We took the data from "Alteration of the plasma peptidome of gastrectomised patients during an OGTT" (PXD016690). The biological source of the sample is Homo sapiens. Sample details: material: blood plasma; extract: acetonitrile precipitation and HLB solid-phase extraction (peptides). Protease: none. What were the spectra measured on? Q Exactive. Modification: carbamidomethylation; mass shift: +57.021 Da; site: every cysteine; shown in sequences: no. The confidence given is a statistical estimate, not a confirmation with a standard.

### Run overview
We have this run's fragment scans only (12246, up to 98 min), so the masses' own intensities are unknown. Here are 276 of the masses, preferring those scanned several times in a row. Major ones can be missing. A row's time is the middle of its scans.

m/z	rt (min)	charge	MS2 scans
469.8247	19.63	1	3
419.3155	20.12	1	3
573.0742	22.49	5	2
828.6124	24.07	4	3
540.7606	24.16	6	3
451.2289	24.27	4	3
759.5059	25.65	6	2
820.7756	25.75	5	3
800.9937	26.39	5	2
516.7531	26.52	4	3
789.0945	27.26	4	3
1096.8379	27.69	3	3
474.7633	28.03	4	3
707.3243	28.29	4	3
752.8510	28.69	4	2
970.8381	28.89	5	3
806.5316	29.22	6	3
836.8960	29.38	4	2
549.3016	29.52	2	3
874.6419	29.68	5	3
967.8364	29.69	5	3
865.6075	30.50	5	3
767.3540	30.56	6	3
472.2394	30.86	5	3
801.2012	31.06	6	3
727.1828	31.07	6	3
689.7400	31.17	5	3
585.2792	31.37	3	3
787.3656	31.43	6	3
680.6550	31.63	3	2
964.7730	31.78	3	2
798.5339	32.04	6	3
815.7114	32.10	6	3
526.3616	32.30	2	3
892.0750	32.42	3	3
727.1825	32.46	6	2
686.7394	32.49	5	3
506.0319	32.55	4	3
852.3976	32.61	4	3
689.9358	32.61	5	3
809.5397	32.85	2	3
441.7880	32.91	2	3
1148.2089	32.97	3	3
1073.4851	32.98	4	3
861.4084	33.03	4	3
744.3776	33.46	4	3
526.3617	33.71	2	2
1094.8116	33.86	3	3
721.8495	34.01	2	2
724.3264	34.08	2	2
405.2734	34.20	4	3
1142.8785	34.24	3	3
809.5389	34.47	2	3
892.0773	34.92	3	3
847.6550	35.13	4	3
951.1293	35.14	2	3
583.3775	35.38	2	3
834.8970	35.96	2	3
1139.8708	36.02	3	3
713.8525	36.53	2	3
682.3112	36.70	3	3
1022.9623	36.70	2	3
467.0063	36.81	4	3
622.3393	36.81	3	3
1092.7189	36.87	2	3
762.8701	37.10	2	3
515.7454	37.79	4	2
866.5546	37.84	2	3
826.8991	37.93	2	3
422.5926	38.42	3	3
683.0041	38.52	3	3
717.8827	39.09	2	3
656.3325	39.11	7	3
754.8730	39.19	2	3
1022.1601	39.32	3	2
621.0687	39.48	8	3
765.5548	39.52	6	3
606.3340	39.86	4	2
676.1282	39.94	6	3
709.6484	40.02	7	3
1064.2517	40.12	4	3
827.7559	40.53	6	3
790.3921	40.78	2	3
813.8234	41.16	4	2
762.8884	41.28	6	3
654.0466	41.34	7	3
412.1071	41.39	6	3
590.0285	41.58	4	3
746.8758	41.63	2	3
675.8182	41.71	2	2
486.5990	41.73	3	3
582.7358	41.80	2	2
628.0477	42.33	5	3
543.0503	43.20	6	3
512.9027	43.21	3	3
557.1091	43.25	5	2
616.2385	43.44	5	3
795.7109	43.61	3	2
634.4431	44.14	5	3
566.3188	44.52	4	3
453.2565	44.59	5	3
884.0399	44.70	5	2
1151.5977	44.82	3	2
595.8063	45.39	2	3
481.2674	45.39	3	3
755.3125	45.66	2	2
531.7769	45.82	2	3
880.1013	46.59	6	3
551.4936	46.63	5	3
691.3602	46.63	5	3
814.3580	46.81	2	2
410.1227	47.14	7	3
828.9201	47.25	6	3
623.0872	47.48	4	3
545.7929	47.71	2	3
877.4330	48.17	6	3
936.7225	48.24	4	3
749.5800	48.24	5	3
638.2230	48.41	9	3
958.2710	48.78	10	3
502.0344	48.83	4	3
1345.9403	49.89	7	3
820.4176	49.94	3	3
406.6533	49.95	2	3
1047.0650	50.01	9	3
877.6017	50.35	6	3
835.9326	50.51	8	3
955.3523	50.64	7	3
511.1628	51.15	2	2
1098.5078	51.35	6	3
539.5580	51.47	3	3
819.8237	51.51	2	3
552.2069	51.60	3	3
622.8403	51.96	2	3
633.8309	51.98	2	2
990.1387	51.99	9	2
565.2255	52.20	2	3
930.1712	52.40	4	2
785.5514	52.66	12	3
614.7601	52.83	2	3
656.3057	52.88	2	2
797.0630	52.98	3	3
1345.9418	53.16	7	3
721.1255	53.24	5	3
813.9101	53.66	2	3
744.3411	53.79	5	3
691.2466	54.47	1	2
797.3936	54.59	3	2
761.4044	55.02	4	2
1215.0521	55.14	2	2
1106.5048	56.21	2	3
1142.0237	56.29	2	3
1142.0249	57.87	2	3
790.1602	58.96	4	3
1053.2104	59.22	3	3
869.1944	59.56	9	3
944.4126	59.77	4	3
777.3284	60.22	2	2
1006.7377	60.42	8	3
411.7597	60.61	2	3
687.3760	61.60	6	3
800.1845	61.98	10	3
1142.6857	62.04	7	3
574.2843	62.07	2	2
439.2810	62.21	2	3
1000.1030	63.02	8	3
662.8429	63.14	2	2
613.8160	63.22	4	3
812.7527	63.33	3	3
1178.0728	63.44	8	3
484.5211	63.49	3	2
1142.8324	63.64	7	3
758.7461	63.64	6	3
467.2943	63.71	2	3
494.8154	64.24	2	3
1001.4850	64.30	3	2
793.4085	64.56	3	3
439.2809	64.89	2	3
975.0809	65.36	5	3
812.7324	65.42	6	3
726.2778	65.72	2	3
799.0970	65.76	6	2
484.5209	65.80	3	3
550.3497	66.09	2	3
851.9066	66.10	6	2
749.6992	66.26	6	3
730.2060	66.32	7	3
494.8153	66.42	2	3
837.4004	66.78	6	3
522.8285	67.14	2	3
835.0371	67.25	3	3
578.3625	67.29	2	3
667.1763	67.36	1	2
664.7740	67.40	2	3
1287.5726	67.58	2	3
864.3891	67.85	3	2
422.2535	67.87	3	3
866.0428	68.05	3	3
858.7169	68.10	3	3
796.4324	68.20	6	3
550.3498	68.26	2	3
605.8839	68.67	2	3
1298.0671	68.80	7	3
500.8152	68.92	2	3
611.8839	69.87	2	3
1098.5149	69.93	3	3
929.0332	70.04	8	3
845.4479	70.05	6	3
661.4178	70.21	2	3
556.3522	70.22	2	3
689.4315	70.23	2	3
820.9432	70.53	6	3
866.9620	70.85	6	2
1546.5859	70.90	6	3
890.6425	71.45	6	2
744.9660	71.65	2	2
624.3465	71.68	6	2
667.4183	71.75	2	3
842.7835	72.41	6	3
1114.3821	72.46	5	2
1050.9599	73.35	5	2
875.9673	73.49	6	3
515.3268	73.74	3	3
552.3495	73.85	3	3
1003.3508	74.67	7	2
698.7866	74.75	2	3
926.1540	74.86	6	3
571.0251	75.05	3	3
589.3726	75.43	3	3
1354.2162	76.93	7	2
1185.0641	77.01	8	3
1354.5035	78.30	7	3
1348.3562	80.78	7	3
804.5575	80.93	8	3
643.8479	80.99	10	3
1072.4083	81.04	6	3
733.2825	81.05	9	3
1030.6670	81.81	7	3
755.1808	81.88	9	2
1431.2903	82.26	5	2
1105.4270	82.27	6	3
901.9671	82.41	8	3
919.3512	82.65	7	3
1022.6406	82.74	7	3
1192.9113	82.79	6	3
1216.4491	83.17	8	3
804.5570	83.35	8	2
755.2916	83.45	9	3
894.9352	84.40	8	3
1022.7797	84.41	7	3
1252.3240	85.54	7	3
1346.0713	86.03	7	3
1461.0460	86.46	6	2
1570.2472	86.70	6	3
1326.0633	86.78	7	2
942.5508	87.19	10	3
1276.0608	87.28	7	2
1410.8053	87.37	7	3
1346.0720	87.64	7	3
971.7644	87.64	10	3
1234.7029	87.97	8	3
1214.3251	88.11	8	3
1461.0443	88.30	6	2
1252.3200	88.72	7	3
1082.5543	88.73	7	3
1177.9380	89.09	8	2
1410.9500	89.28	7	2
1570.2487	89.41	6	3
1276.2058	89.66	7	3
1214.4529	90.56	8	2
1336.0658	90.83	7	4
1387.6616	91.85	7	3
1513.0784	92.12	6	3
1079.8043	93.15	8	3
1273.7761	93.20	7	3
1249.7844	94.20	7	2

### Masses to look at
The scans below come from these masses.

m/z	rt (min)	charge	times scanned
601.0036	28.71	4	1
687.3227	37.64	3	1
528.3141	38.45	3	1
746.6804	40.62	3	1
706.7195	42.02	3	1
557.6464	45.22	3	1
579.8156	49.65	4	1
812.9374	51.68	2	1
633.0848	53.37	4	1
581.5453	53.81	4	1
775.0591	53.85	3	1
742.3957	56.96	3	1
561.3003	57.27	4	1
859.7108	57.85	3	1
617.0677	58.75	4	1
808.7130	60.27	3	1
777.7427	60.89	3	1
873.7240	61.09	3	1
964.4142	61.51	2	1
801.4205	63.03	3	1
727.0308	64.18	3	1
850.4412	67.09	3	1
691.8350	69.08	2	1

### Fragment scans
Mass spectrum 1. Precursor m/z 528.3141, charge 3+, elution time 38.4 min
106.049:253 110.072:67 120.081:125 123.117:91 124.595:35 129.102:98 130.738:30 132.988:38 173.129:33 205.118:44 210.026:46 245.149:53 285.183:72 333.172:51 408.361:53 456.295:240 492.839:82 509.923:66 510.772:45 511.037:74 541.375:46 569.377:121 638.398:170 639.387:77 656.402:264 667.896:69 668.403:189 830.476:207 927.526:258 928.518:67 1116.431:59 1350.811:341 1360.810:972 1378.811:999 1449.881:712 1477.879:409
Likeliest peptide: RSLVISPPVRTATVS
Assignment confidence: secure, 99%
Assignments: {"1378.811": "b13", "1360.810": "b13-H2O", "1449.881": "a14", "1477.879": "b14", "1350.811": "a13", "656.402": "b6", "927.526": "y9", "106.049": "y1", "456.295": "b4", "830.476": "y8", "638.398": "b6-H2O", "569.377": "b5", "639.387": "b12²⁺", "205.118": "y2"}

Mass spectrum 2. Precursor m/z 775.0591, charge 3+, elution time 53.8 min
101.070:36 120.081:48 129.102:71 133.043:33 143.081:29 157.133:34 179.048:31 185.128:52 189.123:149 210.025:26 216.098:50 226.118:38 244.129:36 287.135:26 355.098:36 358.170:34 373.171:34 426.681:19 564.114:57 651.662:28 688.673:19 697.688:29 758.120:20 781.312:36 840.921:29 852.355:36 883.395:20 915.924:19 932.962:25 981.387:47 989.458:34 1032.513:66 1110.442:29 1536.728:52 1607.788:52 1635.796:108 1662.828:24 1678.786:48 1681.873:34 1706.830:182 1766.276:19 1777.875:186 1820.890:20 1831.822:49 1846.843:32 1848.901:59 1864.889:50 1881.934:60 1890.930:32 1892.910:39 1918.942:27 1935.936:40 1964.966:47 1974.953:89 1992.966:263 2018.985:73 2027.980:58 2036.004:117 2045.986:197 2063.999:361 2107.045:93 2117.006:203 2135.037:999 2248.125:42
Likeliest peptide: DKETCFAEEGKKLVAASQAALG
Assignment confidence: secure, 99%
Assignments: {"2135.037": "b20", "2063.999": "b19", "1992.966": "b18", "2045.986": "b19-H2O", "1777.875": "b16", "1706.830": "b15", "189.123": "y2", "2036.004": "a19", "1635.796": "b14", "2107.045": "a20", "1974.953": "b18-H2O", "1032.513": "b19²⁺", "1536.728": "b13", "185.128": "int AL", "216.098": "int SQ", "120.081": "immonium F", "1964.966": "a18", "981.387": "b8", "2248.125": "b21", "226.118": "b2-H2O", "244.129": "b2", "781.312": "b6", "852.355": "b7", "101.070": "immonium Q", "157.133": "int AL-CO", "373.171": "b3", "358.170": "int AASQ", "133.043": "immonium C(cam)", "1110.442": "b9", "143.081": "int AA", "287.135": "int ASQ", "932.962": "b17²⁺", "426.681": "b7²⁺"}

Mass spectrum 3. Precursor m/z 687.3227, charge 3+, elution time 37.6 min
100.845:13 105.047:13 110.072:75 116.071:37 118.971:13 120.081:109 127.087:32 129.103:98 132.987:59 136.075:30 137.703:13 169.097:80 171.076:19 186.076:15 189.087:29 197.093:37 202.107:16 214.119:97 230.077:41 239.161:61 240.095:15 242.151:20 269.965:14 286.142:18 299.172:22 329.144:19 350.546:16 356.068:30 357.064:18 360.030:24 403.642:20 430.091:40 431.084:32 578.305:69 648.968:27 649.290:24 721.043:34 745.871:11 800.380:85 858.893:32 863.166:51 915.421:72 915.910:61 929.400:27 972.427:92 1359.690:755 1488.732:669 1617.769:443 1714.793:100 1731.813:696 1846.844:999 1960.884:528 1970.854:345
Likeliest peptide: VNDNEEGFFSARGHRPLD
Assignment confidence: probable, 90%
Assignments: {"1846.844": "y16", "1359.690": "y12", "1731.813": "y15", "1488.732": "y13", "1960.884": "y17", "1617.769": "y14", "120.081": "immonium F", "1714.793": "y15-NH3", "214.119": "b2", "972.427": "y17-NH3²⁺", "800.380": "y14-H2O²⁺", "110.072": "immonium H", "578.305": "y10²⁺", "230.077": "int ND", "197.093": "b2-NH3", "858.893": "b15²⁺", "329.144": "b3"}

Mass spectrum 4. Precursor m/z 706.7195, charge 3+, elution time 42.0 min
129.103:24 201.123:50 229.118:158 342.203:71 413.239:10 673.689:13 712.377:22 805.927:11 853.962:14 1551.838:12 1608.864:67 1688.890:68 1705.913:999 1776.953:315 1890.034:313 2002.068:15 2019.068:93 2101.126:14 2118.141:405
Likeliest peptide: VELAPGKFQLVAENRRYQ
Assignment confidence: probable, 90%
Assignments: {"1705.913": "y14", "2118.141": "precursor", "1776.953": "y15", "1890.034": "y16", "229.118": "b2", "2019.068": "y17", "342.203": "b3", "1688.890": "y14-NH3", "1608.864": "y13", "201.123": "a2", "712.377": "y11²⁺", "2002.068": "y17-NH3", "1551.838": "y12", "413.239": "b4"}

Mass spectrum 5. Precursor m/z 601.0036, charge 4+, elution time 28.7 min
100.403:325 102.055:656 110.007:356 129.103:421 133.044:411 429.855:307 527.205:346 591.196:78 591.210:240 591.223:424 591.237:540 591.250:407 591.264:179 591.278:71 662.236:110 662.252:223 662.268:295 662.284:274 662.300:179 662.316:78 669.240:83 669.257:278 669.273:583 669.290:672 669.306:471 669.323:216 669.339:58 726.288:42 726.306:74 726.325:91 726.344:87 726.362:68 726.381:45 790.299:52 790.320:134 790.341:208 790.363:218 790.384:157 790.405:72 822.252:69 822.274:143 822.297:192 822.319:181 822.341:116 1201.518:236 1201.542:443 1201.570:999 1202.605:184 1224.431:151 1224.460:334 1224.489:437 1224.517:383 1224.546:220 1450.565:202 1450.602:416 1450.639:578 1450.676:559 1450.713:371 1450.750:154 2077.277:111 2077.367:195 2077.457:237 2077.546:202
Likeliest peptide: KVHTECCHGDLLECADDRAD
Assignment confidence: probable, 90%
Assignments: {"669.290": "b11²⁺", "102.055": "immonium E", "1450.639": "b12", "591.237": "y5", "1224.489": "b10", "133.044": "immonium C(cam)", "662.268": "y6", "790.363": "b13²⁺", "822.297": "y7"}

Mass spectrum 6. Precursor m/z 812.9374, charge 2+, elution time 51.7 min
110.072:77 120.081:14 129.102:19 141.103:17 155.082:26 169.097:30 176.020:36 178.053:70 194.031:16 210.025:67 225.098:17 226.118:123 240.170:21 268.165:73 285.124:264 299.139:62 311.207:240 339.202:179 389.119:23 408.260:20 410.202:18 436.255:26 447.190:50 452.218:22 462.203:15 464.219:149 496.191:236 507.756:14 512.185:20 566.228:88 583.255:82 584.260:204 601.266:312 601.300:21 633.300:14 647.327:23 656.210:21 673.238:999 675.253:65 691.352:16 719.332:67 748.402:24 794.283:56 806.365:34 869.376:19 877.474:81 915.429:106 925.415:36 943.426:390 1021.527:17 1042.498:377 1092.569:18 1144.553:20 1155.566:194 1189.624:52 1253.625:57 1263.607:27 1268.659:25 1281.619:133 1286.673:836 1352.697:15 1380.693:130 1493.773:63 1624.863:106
Likeliest peptide: APGLPPAGSPPDSHVLL
Assignment confidence: secure, 99%
Assignments: {"1286.673": "y13", "311.207": "a4", "339.202": "b4", "1281.619": "b14", "1380.693": "b15", "226.118": "b3", "1624.863": "precursor", "877.474": "y8", "110.072": "immonium H", "268.165": "int PGL", "1493.773": "b16", "1253.625": "a14", "1189.624": "y12", "169.097": "b2", "1263.607": "b14-H2O", "436.255": "b5", "1268.659": "y13-H2O", "748.402": "b9", "408.260": "a5", "1144.553": "b13", "1092.569": "y11", "410.202": "int PPAGS", "141.103": "a2", "1021.527": "y10", "1352.697": "a15", "633.300": "int PPDSHV"}

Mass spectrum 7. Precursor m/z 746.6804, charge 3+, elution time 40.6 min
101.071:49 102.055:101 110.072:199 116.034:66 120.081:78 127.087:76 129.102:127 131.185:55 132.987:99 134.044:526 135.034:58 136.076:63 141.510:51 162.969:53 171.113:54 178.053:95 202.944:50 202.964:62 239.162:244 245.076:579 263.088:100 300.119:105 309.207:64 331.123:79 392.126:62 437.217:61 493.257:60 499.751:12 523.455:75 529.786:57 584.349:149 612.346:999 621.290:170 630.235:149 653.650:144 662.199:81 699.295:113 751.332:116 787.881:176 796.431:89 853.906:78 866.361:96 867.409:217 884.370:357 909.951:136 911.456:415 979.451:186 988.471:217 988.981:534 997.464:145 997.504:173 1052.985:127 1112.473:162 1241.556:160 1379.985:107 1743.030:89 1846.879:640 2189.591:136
Likeliest peptide: LDRNLPSDSQDLGQHGLEED
Assignment confidence: secure, 99%
Assignments: {"612.346": "b5", "1846.879": "b17", "245.076": "y2-H2O", "134.044": "y1", "911.456": "b8", "884.370": "y8", "867.409": "b16²⁺", "988.471": "b18²⁺", "110.072": "immonium H", "979.451": "y9-H2O", "621.290": "b11²⁺", "1112.473": "y10", "1241.556": "b11", "630.235": "int PSDSQD", "584.349": "a5", "997.464": "y9", "1052.985": "b19²⁺", "699.295": "y6", "300.119": "int PSD", "102.055": "immonium E", "263.088": "y2", "866.361": "y8-H2O", "796.431": "b7", "331.123": "int DSQ", "116.034": "y1-H2O", "392.126": "y3", "437.217": "int HGLE", "171.113": "int LG", "101.071": "immonium Q", "499.751": "b9²⁺"}

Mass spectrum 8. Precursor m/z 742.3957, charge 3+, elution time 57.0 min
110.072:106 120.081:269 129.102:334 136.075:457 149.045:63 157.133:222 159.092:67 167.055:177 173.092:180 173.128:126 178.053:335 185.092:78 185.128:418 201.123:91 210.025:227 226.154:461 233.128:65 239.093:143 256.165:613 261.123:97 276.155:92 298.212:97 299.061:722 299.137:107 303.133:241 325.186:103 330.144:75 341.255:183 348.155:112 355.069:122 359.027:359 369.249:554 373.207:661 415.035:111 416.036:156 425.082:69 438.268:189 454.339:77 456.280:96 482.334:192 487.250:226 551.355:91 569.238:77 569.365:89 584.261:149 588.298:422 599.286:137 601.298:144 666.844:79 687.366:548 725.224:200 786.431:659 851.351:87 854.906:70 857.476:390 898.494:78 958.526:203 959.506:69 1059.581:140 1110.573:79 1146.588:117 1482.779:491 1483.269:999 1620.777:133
Likeliest peptide: IAALLSPYSYSTTAVVTNPKE
Assignment confidence: secure, 99%
Assignments: {"373.207": "y3", "786.431": "y7", "256.165": "b3", "369.249": "b4", "687.366": "y6", "226.154": "int PK", "136.075": "immonium Y", "588.298": "y5", "185.128": "b2", "857.476": "y8", "487.250": "y4", "157.133": "a2", "958.526": "y9", "482.334": "b5", "341.255": "a4", "173.092": "int TA", "173.128": "int LS-CO", "1146.588": "y11", "348.155": "int SPY", "298.212": "int ALL", "261.123": "int PY", "276.155": "y2", "551.355": "b6-H2O", "201.123": "int LS", "569.365": "b6", "898.494": "b9-H2O", "185.092": "int SP", "454.339": "a5", "330.144": "int SPY-H2O", "233.128": "int PY-CO"}

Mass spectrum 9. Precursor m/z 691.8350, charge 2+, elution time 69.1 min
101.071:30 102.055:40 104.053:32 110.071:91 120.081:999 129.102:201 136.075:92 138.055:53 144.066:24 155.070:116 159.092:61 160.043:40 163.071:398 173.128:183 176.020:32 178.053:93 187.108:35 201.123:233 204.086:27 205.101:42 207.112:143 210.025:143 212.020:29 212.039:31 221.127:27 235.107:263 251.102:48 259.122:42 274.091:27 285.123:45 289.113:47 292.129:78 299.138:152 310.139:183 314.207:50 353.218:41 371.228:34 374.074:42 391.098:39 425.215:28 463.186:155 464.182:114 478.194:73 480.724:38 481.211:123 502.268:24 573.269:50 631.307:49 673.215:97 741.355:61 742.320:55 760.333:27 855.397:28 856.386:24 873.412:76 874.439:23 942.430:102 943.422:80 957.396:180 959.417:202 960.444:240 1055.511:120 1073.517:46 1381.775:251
Likeliest peptide: SLLGMEGANSIFSG
Assignment confidence: secure, 99%
Assignments: {"120.081": "immonium F", "163.071": "y2", "235.107": "int FS", "960.444": "b10", "201.123": "b2", "173.128": "a2", "310.139": "y3", "207.112": "int FS-CO", "1055.511": "b11-H2O", "942.430": "b10-H2O", "943.422": "b10-NH3", "292.129": "y3-H2O", "873.412": "b9", "741.355": "b8-H2O", "314.207": "b3", "631.307": "b6", "1073.517": "b11", "353.218": "b4-H2O", "102.055": "immonium E", "371.228": "b4", "104.053": "immonium M", "855.397": "b9-H2O", "502.268": "b5", "856.386": "b9-NH3"}

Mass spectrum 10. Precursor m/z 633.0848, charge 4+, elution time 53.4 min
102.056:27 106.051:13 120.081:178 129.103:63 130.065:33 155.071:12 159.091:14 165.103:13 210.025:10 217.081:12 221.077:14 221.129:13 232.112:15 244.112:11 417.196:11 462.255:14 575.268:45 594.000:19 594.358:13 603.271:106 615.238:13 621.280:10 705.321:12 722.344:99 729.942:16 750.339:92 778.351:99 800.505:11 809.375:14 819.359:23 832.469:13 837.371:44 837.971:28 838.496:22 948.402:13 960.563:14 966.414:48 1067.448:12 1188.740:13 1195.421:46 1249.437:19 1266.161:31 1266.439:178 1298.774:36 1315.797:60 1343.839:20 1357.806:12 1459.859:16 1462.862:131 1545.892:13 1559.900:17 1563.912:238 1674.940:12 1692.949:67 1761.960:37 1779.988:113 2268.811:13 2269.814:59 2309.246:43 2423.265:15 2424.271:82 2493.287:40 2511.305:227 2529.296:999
Likeliest peptide: MREWFSETFQKVKEKLKIDS
Assignment confidence: secure, 99%
Assignments: {"1563.912": "y13", "120.081": "immonium F", "1462.862": "y12", "1779.988": "y15", "603.271": "b4", "722.344": "a5", "750.339": "b5", "2424.271": "b19", "1692.949": "y14", "1315.797": "y11", "966.414": "b7", "837.371": "b6", "2309.246": "b18", "1761.960": "y15-H2O", "1298.774": "y11-NH3", "837.971": "y14-H2O²⁺", "102.056": "immonium E", "819.359": "b6-H2O", "594.000": "y15³⁺", "159.091": "immonium W", "462.255": "y4", "221.077": "y2", "809.375": "a6", "106.051": "y1", "948.402": "b7-H2O", "1545.892": "y13-H2O", "1674.940": "y14-H2O", "417.196": "b3"}

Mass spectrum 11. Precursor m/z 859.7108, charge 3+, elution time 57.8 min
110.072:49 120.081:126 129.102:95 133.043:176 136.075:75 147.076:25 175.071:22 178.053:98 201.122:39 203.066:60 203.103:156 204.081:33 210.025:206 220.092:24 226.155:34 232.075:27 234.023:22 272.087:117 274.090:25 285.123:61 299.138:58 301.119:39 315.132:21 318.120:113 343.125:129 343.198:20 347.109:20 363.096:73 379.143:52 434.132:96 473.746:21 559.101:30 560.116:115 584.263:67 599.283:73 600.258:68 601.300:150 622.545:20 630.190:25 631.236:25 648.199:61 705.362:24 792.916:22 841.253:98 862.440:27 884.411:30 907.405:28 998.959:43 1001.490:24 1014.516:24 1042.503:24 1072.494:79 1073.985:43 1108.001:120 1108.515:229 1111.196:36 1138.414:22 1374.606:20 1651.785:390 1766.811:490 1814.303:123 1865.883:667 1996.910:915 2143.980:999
Likeliest peptide: SDCAFMVDNEAIYDICRRNLD
Assignment confidence: probable, 90%
Assignments: {"2143.980": "y17", "1996.910": "y16", "1865.883": "y15", "1766.811": "y14", "1651.785": "y13", "133.043": "immonium C(cam)", "120.081": "immonium F", "1108.001": "y18²⁺", "434.132": "b4", "1072.494": "y17²⁺", "136.075": "immonium Y", "363.096": "b3", "203.066": "b2", "379.143": "int CAF", "998.959": "y16²⁺", "204.081": "int CA-CO", "232.075": "int CA", "175.071": "a2", "473.746": "y7²⁺"}

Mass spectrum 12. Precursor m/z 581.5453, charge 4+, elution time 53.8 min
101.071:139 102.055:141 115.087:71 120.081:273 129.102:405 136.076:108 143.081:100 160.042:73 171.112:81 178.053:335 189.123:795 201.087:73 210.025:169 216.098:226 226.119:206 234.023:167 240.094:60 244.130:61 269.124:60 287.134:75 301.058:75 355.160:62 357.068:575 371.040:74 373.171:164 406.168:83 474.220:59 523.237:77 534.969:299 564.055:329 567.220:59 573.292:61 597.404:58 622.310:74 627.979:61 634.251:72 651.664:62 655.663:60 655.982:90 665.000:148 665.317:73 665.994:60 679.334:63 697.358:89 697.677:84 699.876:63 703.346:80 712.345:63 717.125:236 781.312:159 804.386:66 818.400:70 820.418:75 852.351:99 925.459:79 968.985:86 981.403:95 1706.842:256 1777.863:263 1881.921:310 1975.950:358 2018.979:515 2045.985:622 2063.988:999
The same neutral mass as scan 2, in a different charge state and at about the same time. The peaks in common include scan 2's b3, b6, b7, b8, b15, b16, b19 and y2.
Likeliest peptide: DKETCFAEEGKKLVAASQAALG
Assignment confidence: secure, 99%
Assignments: {"2063.988": "b19", "189.123": "y2", "2045.985": "b19-H2O", "1975.950": "b18-NH3", "120.081": "immonium F", "1777.863": "b16", "1706.842": "b15", "216.098": "int SQ", "226.119": "b2-H2O", "373.171": "b3", "781.312": "b6", "665.000": "b18³⁺", "102.055": "immonium E", "101.071": "immonium Q", "143.081": "int AA", "852.351": "b7", "981.403": "b8", "171.112": "y2-H2O", "925.459": "y18²⁺", "287.134": "int ASQ", "622.310": "b17³⁺", "201.087": "int AE", "634.251": "b5", "115.087": "int AA-CO", "818.400": "b14²⁺", "712.345": "b20³⁺", "355.160": "b3-H2O", "244.130": "b2", "269.124": "int ASQ-H2O", "474.220": "b4"}

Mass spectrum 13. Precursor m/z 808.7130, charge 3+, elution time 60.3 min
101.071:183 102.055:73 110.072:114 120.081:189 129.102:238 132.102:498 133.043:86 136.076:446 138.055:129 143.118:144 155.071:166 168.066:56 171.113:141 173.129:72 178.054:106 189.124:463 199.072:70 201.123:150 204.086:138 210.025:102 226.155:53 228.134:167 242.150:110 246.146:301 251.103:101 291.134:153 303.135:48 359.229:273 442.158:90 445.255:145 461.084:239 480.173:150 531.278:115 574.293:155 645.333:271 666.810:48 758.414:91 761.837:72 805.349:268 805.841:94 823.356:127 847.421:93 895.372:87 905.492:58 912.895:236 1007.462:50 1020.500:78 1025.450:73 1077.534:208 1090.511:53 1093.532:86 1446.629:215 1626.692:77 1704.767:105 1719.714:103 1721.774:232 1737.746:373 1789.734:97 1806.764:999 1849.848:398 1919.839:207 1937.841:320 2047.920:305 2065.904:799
Likeliest peptide: ESPKEHDPFTYDYQSLQIGGL
Assignment confidence: secure, 99%
Assignments: {"1806.764": "b15-H2O", "2065.904": "b17", "132.102": "y1", "189.124": "y2", "136.076": "immonium Y", "1737.746": "b14", "1937.841": "b16", "2047.920": "b17-H2O", "246.146": "y3", "359.229": "y4", "805.349": "b13²⁺", "912.895": "b15²⁺", "1446.629": "b12", "1919.839": "b16-H2O", "120.081": "immonium F", "101.071": "immonium Q", "228.134": "y3-H2O", "201.123": "int SL", "171.113": "y2-H2O", "823.356": "b7", "110.072": "immonium H", "242.150": "int LQ", "1719.714": "b14-H2O", "442.158": "int YDY", "1093.532": "y10", "102.055": "a1", "173.129": "int SL-CO", "199.072": "b2-H2O", "226.155": "int PK"}

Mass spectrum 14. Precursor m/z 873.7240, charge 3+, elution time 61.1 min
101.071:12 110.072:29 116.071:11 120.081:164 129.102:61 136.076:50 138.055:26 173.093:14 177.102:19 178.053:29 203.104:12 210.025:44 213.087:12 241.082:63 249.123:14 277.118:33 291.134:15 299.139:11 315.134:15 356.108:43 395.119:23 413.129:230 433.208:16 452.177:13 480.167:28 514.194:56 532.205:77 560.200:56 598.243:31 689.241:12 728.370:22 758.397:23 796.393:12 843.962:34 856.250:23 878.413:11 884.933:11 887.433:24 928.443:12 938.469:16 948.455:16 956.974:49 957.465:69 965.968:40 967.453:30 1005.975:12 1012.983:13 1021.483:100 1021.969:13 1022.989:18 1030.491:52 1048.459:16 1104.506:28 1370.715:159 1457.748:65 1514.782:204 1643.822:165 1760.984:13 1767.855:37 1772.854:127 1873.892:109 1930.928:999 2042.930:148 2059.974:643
Likeliest peptide: [-17.0265]-QEDGFEGTEEGSPREFIYLNRY
Assignment confidence: secure, 99%
Assignments: {"1930.928": "y16", "2059.974": "y17", "413.129": "b4", "1514.782": "y12", "1643.822": "y13", "120.081": "immonium F", "1370.715": "y10", "2042.930": "y17-NH3", "1772.854": "y14", "1873.892": "y15", "1021.483": "y17-H2O²⁺", "532.205": "a5", "957.465": "y16-NH3²⁺", "1457.748": "y11", "241.082": "b2", "560.200": "b5", "1030.491": "y17²⁺", "136.076": "immonium Y", "956.974": "y16-H2O²⁺", "356.108": "b3", "965.968": "y16²⁺", "277.118": "int FE", "395.119": "b4-H2O", "728.370": "y5", "249.123": "int FE-CO", "1021.969": "y17-NH3²⁺", "213.087": "a2", "101.071": "immonium Q", "928.443": "y15-H2O²⁺", "689.241": "b6", "878.413": "y14-NH3²⁺"}

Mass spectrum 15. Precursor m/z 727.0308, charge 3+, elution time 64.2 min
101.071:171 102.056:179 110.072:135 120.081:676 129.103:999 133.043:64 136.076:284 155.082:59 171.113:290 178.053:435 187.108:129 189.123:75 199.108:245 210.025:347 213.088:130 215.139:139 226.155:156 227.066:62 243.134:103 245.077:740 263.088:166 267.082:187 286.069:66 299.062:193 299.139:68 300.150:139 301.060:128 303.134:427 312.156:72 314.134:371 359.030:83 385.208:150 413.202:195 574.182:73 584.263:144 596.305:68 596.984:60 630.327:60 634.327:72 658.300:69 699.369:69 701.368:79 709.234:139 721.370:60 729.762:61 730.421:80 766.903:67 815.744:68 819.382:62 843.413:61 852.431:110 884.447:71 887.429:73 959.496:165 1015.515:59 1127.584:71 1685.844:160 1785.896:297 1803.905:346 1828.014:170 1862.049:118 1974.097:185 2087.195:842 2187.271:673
Likeliest peptide: TPDVSSALDKLKEFGNTLED
Assignment confidence: probable, 90%
Assignments: {"245.077": "y2-H2O", "120.081": "immonium F", "314.134": "b3", "1803.905": "b17", "1785.896": "b17-H2O", "171.113": "a2", "199.108": "b2", "413.202": "b4", "102.056": "immonium E", "263.088": "y2", "1685.844": "b16-NH3", "385.208": "a4", "312.156": "int PDV", "1127.584": "b11", "658.300": "b7", "843.413": "b16-NH3²⁺"}

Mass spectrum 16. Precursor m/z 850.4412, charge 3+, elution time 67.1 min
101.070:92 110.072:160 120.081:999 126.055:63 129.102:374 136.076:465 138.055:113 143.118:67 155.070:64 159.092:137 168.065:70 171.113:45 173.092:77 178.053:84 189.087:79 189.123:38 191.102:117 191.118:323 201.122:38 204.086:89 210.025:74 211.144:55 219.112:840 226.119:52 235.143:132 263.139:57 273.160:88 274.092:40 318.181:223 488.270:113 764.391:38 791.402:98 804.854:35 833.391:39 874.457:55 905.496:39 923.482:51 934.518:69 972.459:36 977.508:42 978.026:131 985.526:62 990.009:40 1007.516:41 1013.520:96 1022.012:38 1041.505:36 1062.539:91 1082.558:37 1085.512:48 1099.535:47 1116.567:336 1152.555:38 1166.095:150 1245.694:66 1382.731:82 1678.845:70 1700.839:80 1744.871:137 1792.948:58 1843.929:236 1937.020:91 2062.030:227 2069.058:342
Likeliest peptide: FAVYDQSATALHFLGRVANPLSTA
Assignment confidence: probable, 90%
Assignments: {"120.081": "immonium F", "219.112": "b2", "136.076": "immonium Y", "2069.058": "y20", "1116.567": "y21²⁺", "191.118": "a2", "2062.030": "b19", "318.181": "b3", "110.072": "immonium H", "1166.095": "y22²⁺", "235.143": "int VY-CO", "191.102": "y2", "488.270": "y5", "101.070": "immonium Q", "1937.020": "y19-NH3", "1382.731": "y13", "189.087": "int ST", "173.092": "y2-H2O", "143.118": "int AV-CO", "1245.694": "y12", "985.526": "y10", "263.139": "int VY", "211.144": "int PL", "171.113": "int AV", "977.508": "y19²⁺", "201.122": "int LS"}

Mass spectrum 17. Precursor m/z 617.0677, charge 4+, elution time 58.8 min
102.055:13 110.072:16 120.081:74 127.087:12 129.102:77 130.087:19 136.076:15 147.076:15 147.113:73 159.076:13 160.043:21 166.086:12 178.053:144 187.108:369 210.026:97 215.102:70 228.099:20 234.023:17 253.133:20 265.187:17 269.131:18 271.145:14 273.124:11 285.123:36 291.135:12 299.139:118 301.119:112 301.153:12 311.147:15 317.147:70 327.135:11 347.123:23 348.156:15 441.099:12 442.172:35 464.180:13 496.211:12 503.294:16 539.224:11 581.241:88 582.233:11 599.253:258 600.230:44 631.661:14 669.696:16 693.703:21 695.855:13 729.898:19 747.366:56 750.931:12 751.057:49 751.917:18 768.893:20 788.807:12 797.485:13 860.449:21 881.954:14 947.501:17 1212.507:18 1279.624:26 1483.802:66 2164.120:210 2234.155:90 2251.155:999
Likeliest peptide: DVSSALDKLKEFGNTLEDKARE
Assignment confidence: probable, 90%
Assignments: {"2251.155": "y20", "187.108": "a2", "2164.120": "y19", "2234.155": "y20-NH3", "120.081": "immonium F", "215.102": "b2", "747.366": "y6", "751.057": "y20³⁺", "1279.624": "y11", "860.449": "y7", "768.893": "y13²⁺", "503.294": "y4", "631.661": "y16³⁺", "159.076": "int SA", "695.855": "b13²⁺", "102.055": "immonium E", "301.153": "y5-NH3²⁺"}

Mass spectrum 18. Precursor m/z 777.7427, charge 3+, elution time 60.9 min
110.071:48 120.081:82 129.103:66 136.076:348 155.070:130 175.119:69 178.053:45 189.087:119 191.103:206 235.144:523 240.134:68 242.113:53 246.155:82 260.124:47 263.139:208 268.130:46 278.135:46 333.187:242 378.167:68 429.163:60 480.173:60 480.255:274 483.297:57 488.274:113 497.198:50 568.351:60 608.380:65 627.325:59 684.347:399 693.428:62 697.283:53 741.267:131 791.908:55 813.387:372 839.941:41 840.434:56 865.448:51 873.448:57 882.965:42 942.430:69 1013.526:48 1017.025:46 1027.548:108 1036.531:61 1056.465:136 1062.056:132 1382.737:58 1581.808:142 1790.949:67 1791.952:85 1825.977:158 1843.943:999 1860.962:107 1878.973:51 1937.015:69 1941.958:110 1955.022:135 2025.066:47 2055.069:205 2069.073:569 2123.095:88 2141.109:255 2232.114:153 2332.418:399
Compared with scan 16, the neutral mass is about 218.10 Da lighter. Recurring here: scan 16's y2, y5, y13 and y20. Shifted by that mass: that scan's b19 to 1843.943 (b17 here).
Likeliest peptide: VYDQSATALHFLGRVANPLSTA
Assignment confidence: probable, 90%
Assignments: {"1843.943": "b17", "2069.073": "y20", "235.144": "a2", "136.076": "immonium Y", "2141.109": "b20", "263.139": "b2", "191.103": "y2", "1825.977": "y18", "2232.114": "y21", "1062.056": "b20-H2O²⁺", "189.087": "int ST", "488.274": "y5", "1027.548": "b19²⁺", "2123.095": "b20-H2O", "120.081": "immonium F", "1937.015": "y19-NH3", "378.167": "b3", "1382.737": "y13", "865.448": "b16²⁺", "110.071": "immonium H", "260.124": "y3-H2O", "278.135": "y3"}

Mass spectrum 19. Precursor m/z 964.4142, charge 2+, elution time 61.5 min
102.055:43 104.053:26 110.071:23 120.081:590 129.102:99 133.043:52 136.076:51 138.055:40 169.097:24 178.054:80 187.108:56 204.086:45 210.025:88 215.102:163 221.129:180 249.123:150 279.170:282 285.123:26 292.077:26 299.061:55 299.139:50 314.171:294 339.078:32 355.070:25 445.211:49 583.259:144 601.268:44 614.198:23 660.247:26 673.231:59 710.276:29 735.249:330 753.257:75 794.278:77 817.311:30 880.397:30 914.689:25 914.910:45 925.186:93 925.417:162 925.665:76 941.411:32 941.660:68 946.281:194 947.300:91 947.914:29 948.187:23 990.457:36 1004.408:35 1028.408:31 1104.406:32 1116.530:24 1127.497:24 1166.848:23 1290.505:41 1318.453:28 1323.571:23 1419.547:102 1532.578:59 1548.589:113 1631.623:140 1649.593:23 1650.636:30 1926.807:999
Likeliest peptide: VDVMCTAFHDNEETFL
Assignment confidence: secure, 99%
Assignments: {"120.081": "immonium F", "314.171": "b3", "279.170": "y2", "215.102": "b2", "1631.623": "b14-H2O", "1548.589": "b13", "1419.547": "b12", "187.108": "a2", "133.043": "immonium C(cam)", "445.211": "b4", "102.055": "immonium E", "1290.505": "b11", "1004.408": "y8", "710.276": "b12²⁺", "104.053": "immonium M", "1323.571": "y11", "110.071": "immonium H"}

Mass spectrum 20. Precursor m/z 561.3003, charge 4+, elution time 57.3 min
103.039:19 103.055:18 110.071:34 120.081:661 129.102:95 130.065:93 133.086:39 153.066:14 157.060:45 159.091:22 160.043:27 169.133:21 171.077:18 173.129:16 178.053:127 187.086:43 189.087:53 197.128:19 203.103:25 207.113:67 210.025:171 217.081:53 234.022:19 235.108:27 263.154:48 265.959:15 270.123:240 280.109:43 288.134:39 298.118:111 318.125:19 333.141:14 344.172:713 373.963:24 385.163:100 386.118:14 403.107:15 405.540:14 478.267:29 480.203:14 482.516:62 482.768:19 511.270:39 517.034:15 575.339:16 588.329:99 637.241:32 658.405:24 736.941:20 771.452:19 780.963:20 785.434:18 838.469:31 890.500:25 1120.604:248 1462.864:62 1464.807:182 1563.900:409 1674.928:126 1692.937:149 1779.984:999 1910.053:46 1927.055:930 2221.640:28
Relative to scan 10, the neutral mass is about 287.14 Da lighter. Recurring here: scan 10's y12, y13, y14 and y15.
Likeliest peptide: EWFSETFQKVKEKLKIDS
Assignment confidence: probable, 90%
Assignments: {"1779.984": "y15", "1927.055": "y16", "120.081": "immonium F", "1563.900": "y13", "1692.937": "y14", "1674.928": "y14-H2O", "298.118": "b2-H2O", "207.113": "int FS-CO", "1462.864": "y12", "482.516": "y16⁴⁺", "189.087": "int SE-CO", "217.081": "int SE", "1910.053": "y16-NH3", "288.134": "a2", "838.469": "y14-NH3²⁺", "235.108": "int FS", "890.500": "y15²⁺", "658.405": "y11²⁺", "159.091": "immonium W", "482.768": "y16⁴⁺ M+1", "575.339": "y5"}

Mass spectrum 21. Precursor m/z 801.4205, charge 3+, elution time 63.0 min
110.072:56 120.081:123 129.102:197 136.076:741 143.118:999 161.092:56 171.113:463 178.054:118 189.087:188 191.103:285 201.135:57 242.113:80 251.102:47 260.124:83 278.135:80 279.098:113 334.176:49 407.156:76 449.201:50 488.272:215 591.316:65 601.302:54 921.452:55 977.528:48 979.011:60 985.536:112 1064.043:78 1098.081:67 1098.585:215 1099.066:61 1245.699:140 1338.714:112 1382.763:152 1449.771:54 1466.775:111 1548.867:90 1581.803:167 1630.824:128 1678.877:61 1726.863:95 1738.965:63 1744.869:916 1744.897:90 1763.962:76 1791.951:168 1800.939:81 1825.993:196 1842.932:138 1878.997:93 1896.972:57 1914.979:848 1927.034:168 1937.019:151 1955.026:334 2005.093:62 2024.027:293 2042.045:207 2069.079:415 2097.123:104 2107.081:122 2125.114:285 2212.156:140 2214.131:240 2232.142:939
Compared with scan 18, this peptide measures about 71.03 Da heavier. Shared peaks include that scan's y2, y3, y5, y13, y18, y20 and y21. Shifted by that mass: that scan's b2 to 334.176 (b3 here), b3 to 449.201 (b4 here), b17 to 1914.979 (b18 here), b20 to 2212.156 (b21 here).
Likeliest peptide: AVYDQSATALHFLGRVANPLSTA
Assignment confidence: secure, 99%
Assignments: {"143.118": "a2", "2232.142": "y21", "1914.979": "b18", "136.076": "immonium Y", "171.113": "b2", "2069.079": "y20", "2125.114": "b20", "191.103": "y2", "2214.131": "y21-H2O", "488.272": "y5", "1825.993": "y18", "189.087": "int ST", "1382.763": "y13", "1937.019": "y19-NH3", "1245.699": "y12", "2212.156": "b21", "1630.824": "b15", "120.081": "immonium F", "279.098": "int YD", "985.536": "y10", "2097.123": "a20", "1548.867": "y15-H2O", "260.124": "y3-H2O", "1800.939": "b17", "278.135": "y3", "407.156": "int YDQ", "1738.965": "y17", "1896.972": "b18-H2O", "161.092": "int ST-CO", "110.072": "immonium H", "449.201": "b4", "334.176": "b3", "977.528": "y19²⁺", "251.102": "int YD-CO"}

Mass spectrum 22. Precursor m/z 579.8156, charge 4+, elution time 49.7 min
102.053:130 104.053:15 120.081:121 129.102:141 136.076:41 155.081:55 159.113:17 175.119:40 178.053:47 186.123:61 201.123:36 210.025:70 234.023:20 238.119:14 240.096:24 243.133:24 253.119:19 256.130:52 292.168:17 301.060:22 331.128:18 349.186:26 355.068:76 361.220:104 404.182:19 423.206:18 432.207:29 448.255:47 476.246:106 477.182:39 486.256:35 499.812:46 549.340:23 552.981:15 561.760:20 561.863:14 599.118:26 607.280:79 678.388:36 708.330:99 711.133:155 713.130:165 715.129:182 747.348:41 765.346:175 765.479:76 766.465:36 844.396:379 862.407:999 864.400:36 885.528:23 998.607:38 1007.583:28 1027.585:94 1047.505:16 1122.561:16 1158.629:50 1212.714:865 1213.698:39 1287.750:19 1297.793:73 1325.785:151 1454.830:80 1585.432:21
Likeliest peptide: GKYVPRAILVDLEPGTMDSVR
Assignment confidence: secure, 99%
Assignments: {"862.407": "y8", "1212.714": "b11", "844.396": "y8-H2O", "765.346": "y7", "1325.785": "b12", "102.053": "immonium E", "476.246": "y4", "361.220": "y3", "708.330": "y6", "1454.830": "b13", "607.280": "y5", "1297.793": "a12", "186.123": "b2", "155.081": "int PG", "256.130": "int PGT", "448.255": "b4", "499.812": "b9²⁺", "747.348": "y7-H2O", "136.076": "immonium Y", "175.119": "y1", "998.607": "b9", "349.186": "b3", "243.133": "int LE", "885.528": "b8", "549.340": "b10²⁺", "292.168": "int KY", "104.053": "immonium M", "238.119": "int PGT-H2O"}

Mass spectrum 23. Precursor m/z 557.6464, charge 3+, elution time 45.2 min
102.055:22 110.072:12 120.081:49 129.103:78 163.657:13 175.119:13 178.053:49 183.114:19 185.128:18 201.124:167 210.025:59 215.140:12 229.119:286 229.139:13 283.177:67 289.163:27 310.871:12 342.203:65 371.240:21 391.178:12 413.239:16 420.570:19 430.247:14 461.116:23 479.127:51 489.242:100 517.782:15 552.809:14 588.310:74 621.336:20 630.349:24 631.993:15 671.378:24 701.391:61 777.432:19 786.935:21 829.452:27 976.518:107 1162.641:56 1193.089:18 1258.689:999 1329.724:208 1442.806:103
Against scan 4, the neutral mass is about 447.22 Da lighter. The peaks in common include that scan's b2, b3 and b4. Shifted by that mass: scan 4's y14 to 1258.689 (y11 here), y15 to 1329.724 (y12 here), y16 to 1442.806 (y13 here).
Likeliest peptide: VELAPGKFQLVAENR
Assignment confidence: secure, 99%
Assignments: {"1258.689": "y11", "229.119": "b2", "1329.724": "y12", "201.124": "a2", "976.518": "y8", "1442.806": "y13", "489.242": "y4", "588.310": "y5", "283.177": "int PGK", "342.203": "b3", "701.391": "y6", "120.081": "immonium F", "829.452": "y7", "289.163": "y2", "102.055": "immonium E", "621.336": "y11-NH3²⁺", "777.432": "y14-H2O²⁺", "185.128": "int LA", "413.239": "b4", "430.247": "int PGKF", "552.809": "y9²⁺", "175.119": "y1"}

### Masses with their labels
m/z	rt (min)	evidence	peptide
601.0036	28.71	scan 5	KVHTECCHGDLLECADDRAD
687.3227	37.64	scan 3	VNDNEEGFFSARGHRPLD
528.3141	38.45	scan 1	RSLVISPPVRTATVS
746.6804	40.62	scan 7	LDRNLPSDSQDLGQHGLEED
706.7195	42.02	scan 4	VELAPGKFQLVAENRRYQ
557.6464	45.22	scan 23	VELAPGKFQLVAENR
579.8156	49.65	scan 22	GKYVPRAILVDLEPGTMDSVR
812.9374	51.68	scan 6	APGLPPAGSPPDSHVLL
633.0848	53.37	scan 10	MREWFSETFQKVKEKLKIDS
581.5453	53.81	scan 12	DKETCFAEEGKKLVAASQAALG
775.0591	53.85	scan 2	DKETCFAEEGKKLVAASQAALG
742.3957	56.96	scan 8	IAALLSPYSYSTTAVVTNPKE
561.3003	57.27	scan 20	EWFSETFQKVKEKLKIDS
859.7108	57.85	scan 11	SDCAFMVDNEAIYDICRRNLD
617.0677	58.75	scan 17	DVSSALDKLKEFGNTLEDKARE
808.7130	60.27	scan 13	ESPKEHDPFTYDYQSLQIGGL
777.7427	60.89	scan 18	VYDQSATALHFLGRVANPLSTA
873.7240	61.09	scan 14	[-17.0265]-QEDGFEGTEEGSPREFIYLNRY
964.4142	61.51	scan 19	VDVMCTAFHDNEETFL
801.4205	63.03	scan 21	AVYDQSATALHFLGRVANPLSTA
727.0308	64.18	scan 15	TPDVSSALDKLKEFGNTLED
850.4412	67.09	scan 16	FAVYDQSATALHFLGRVANPLSTA
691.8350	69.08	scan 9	SLLGMEGANSIFSG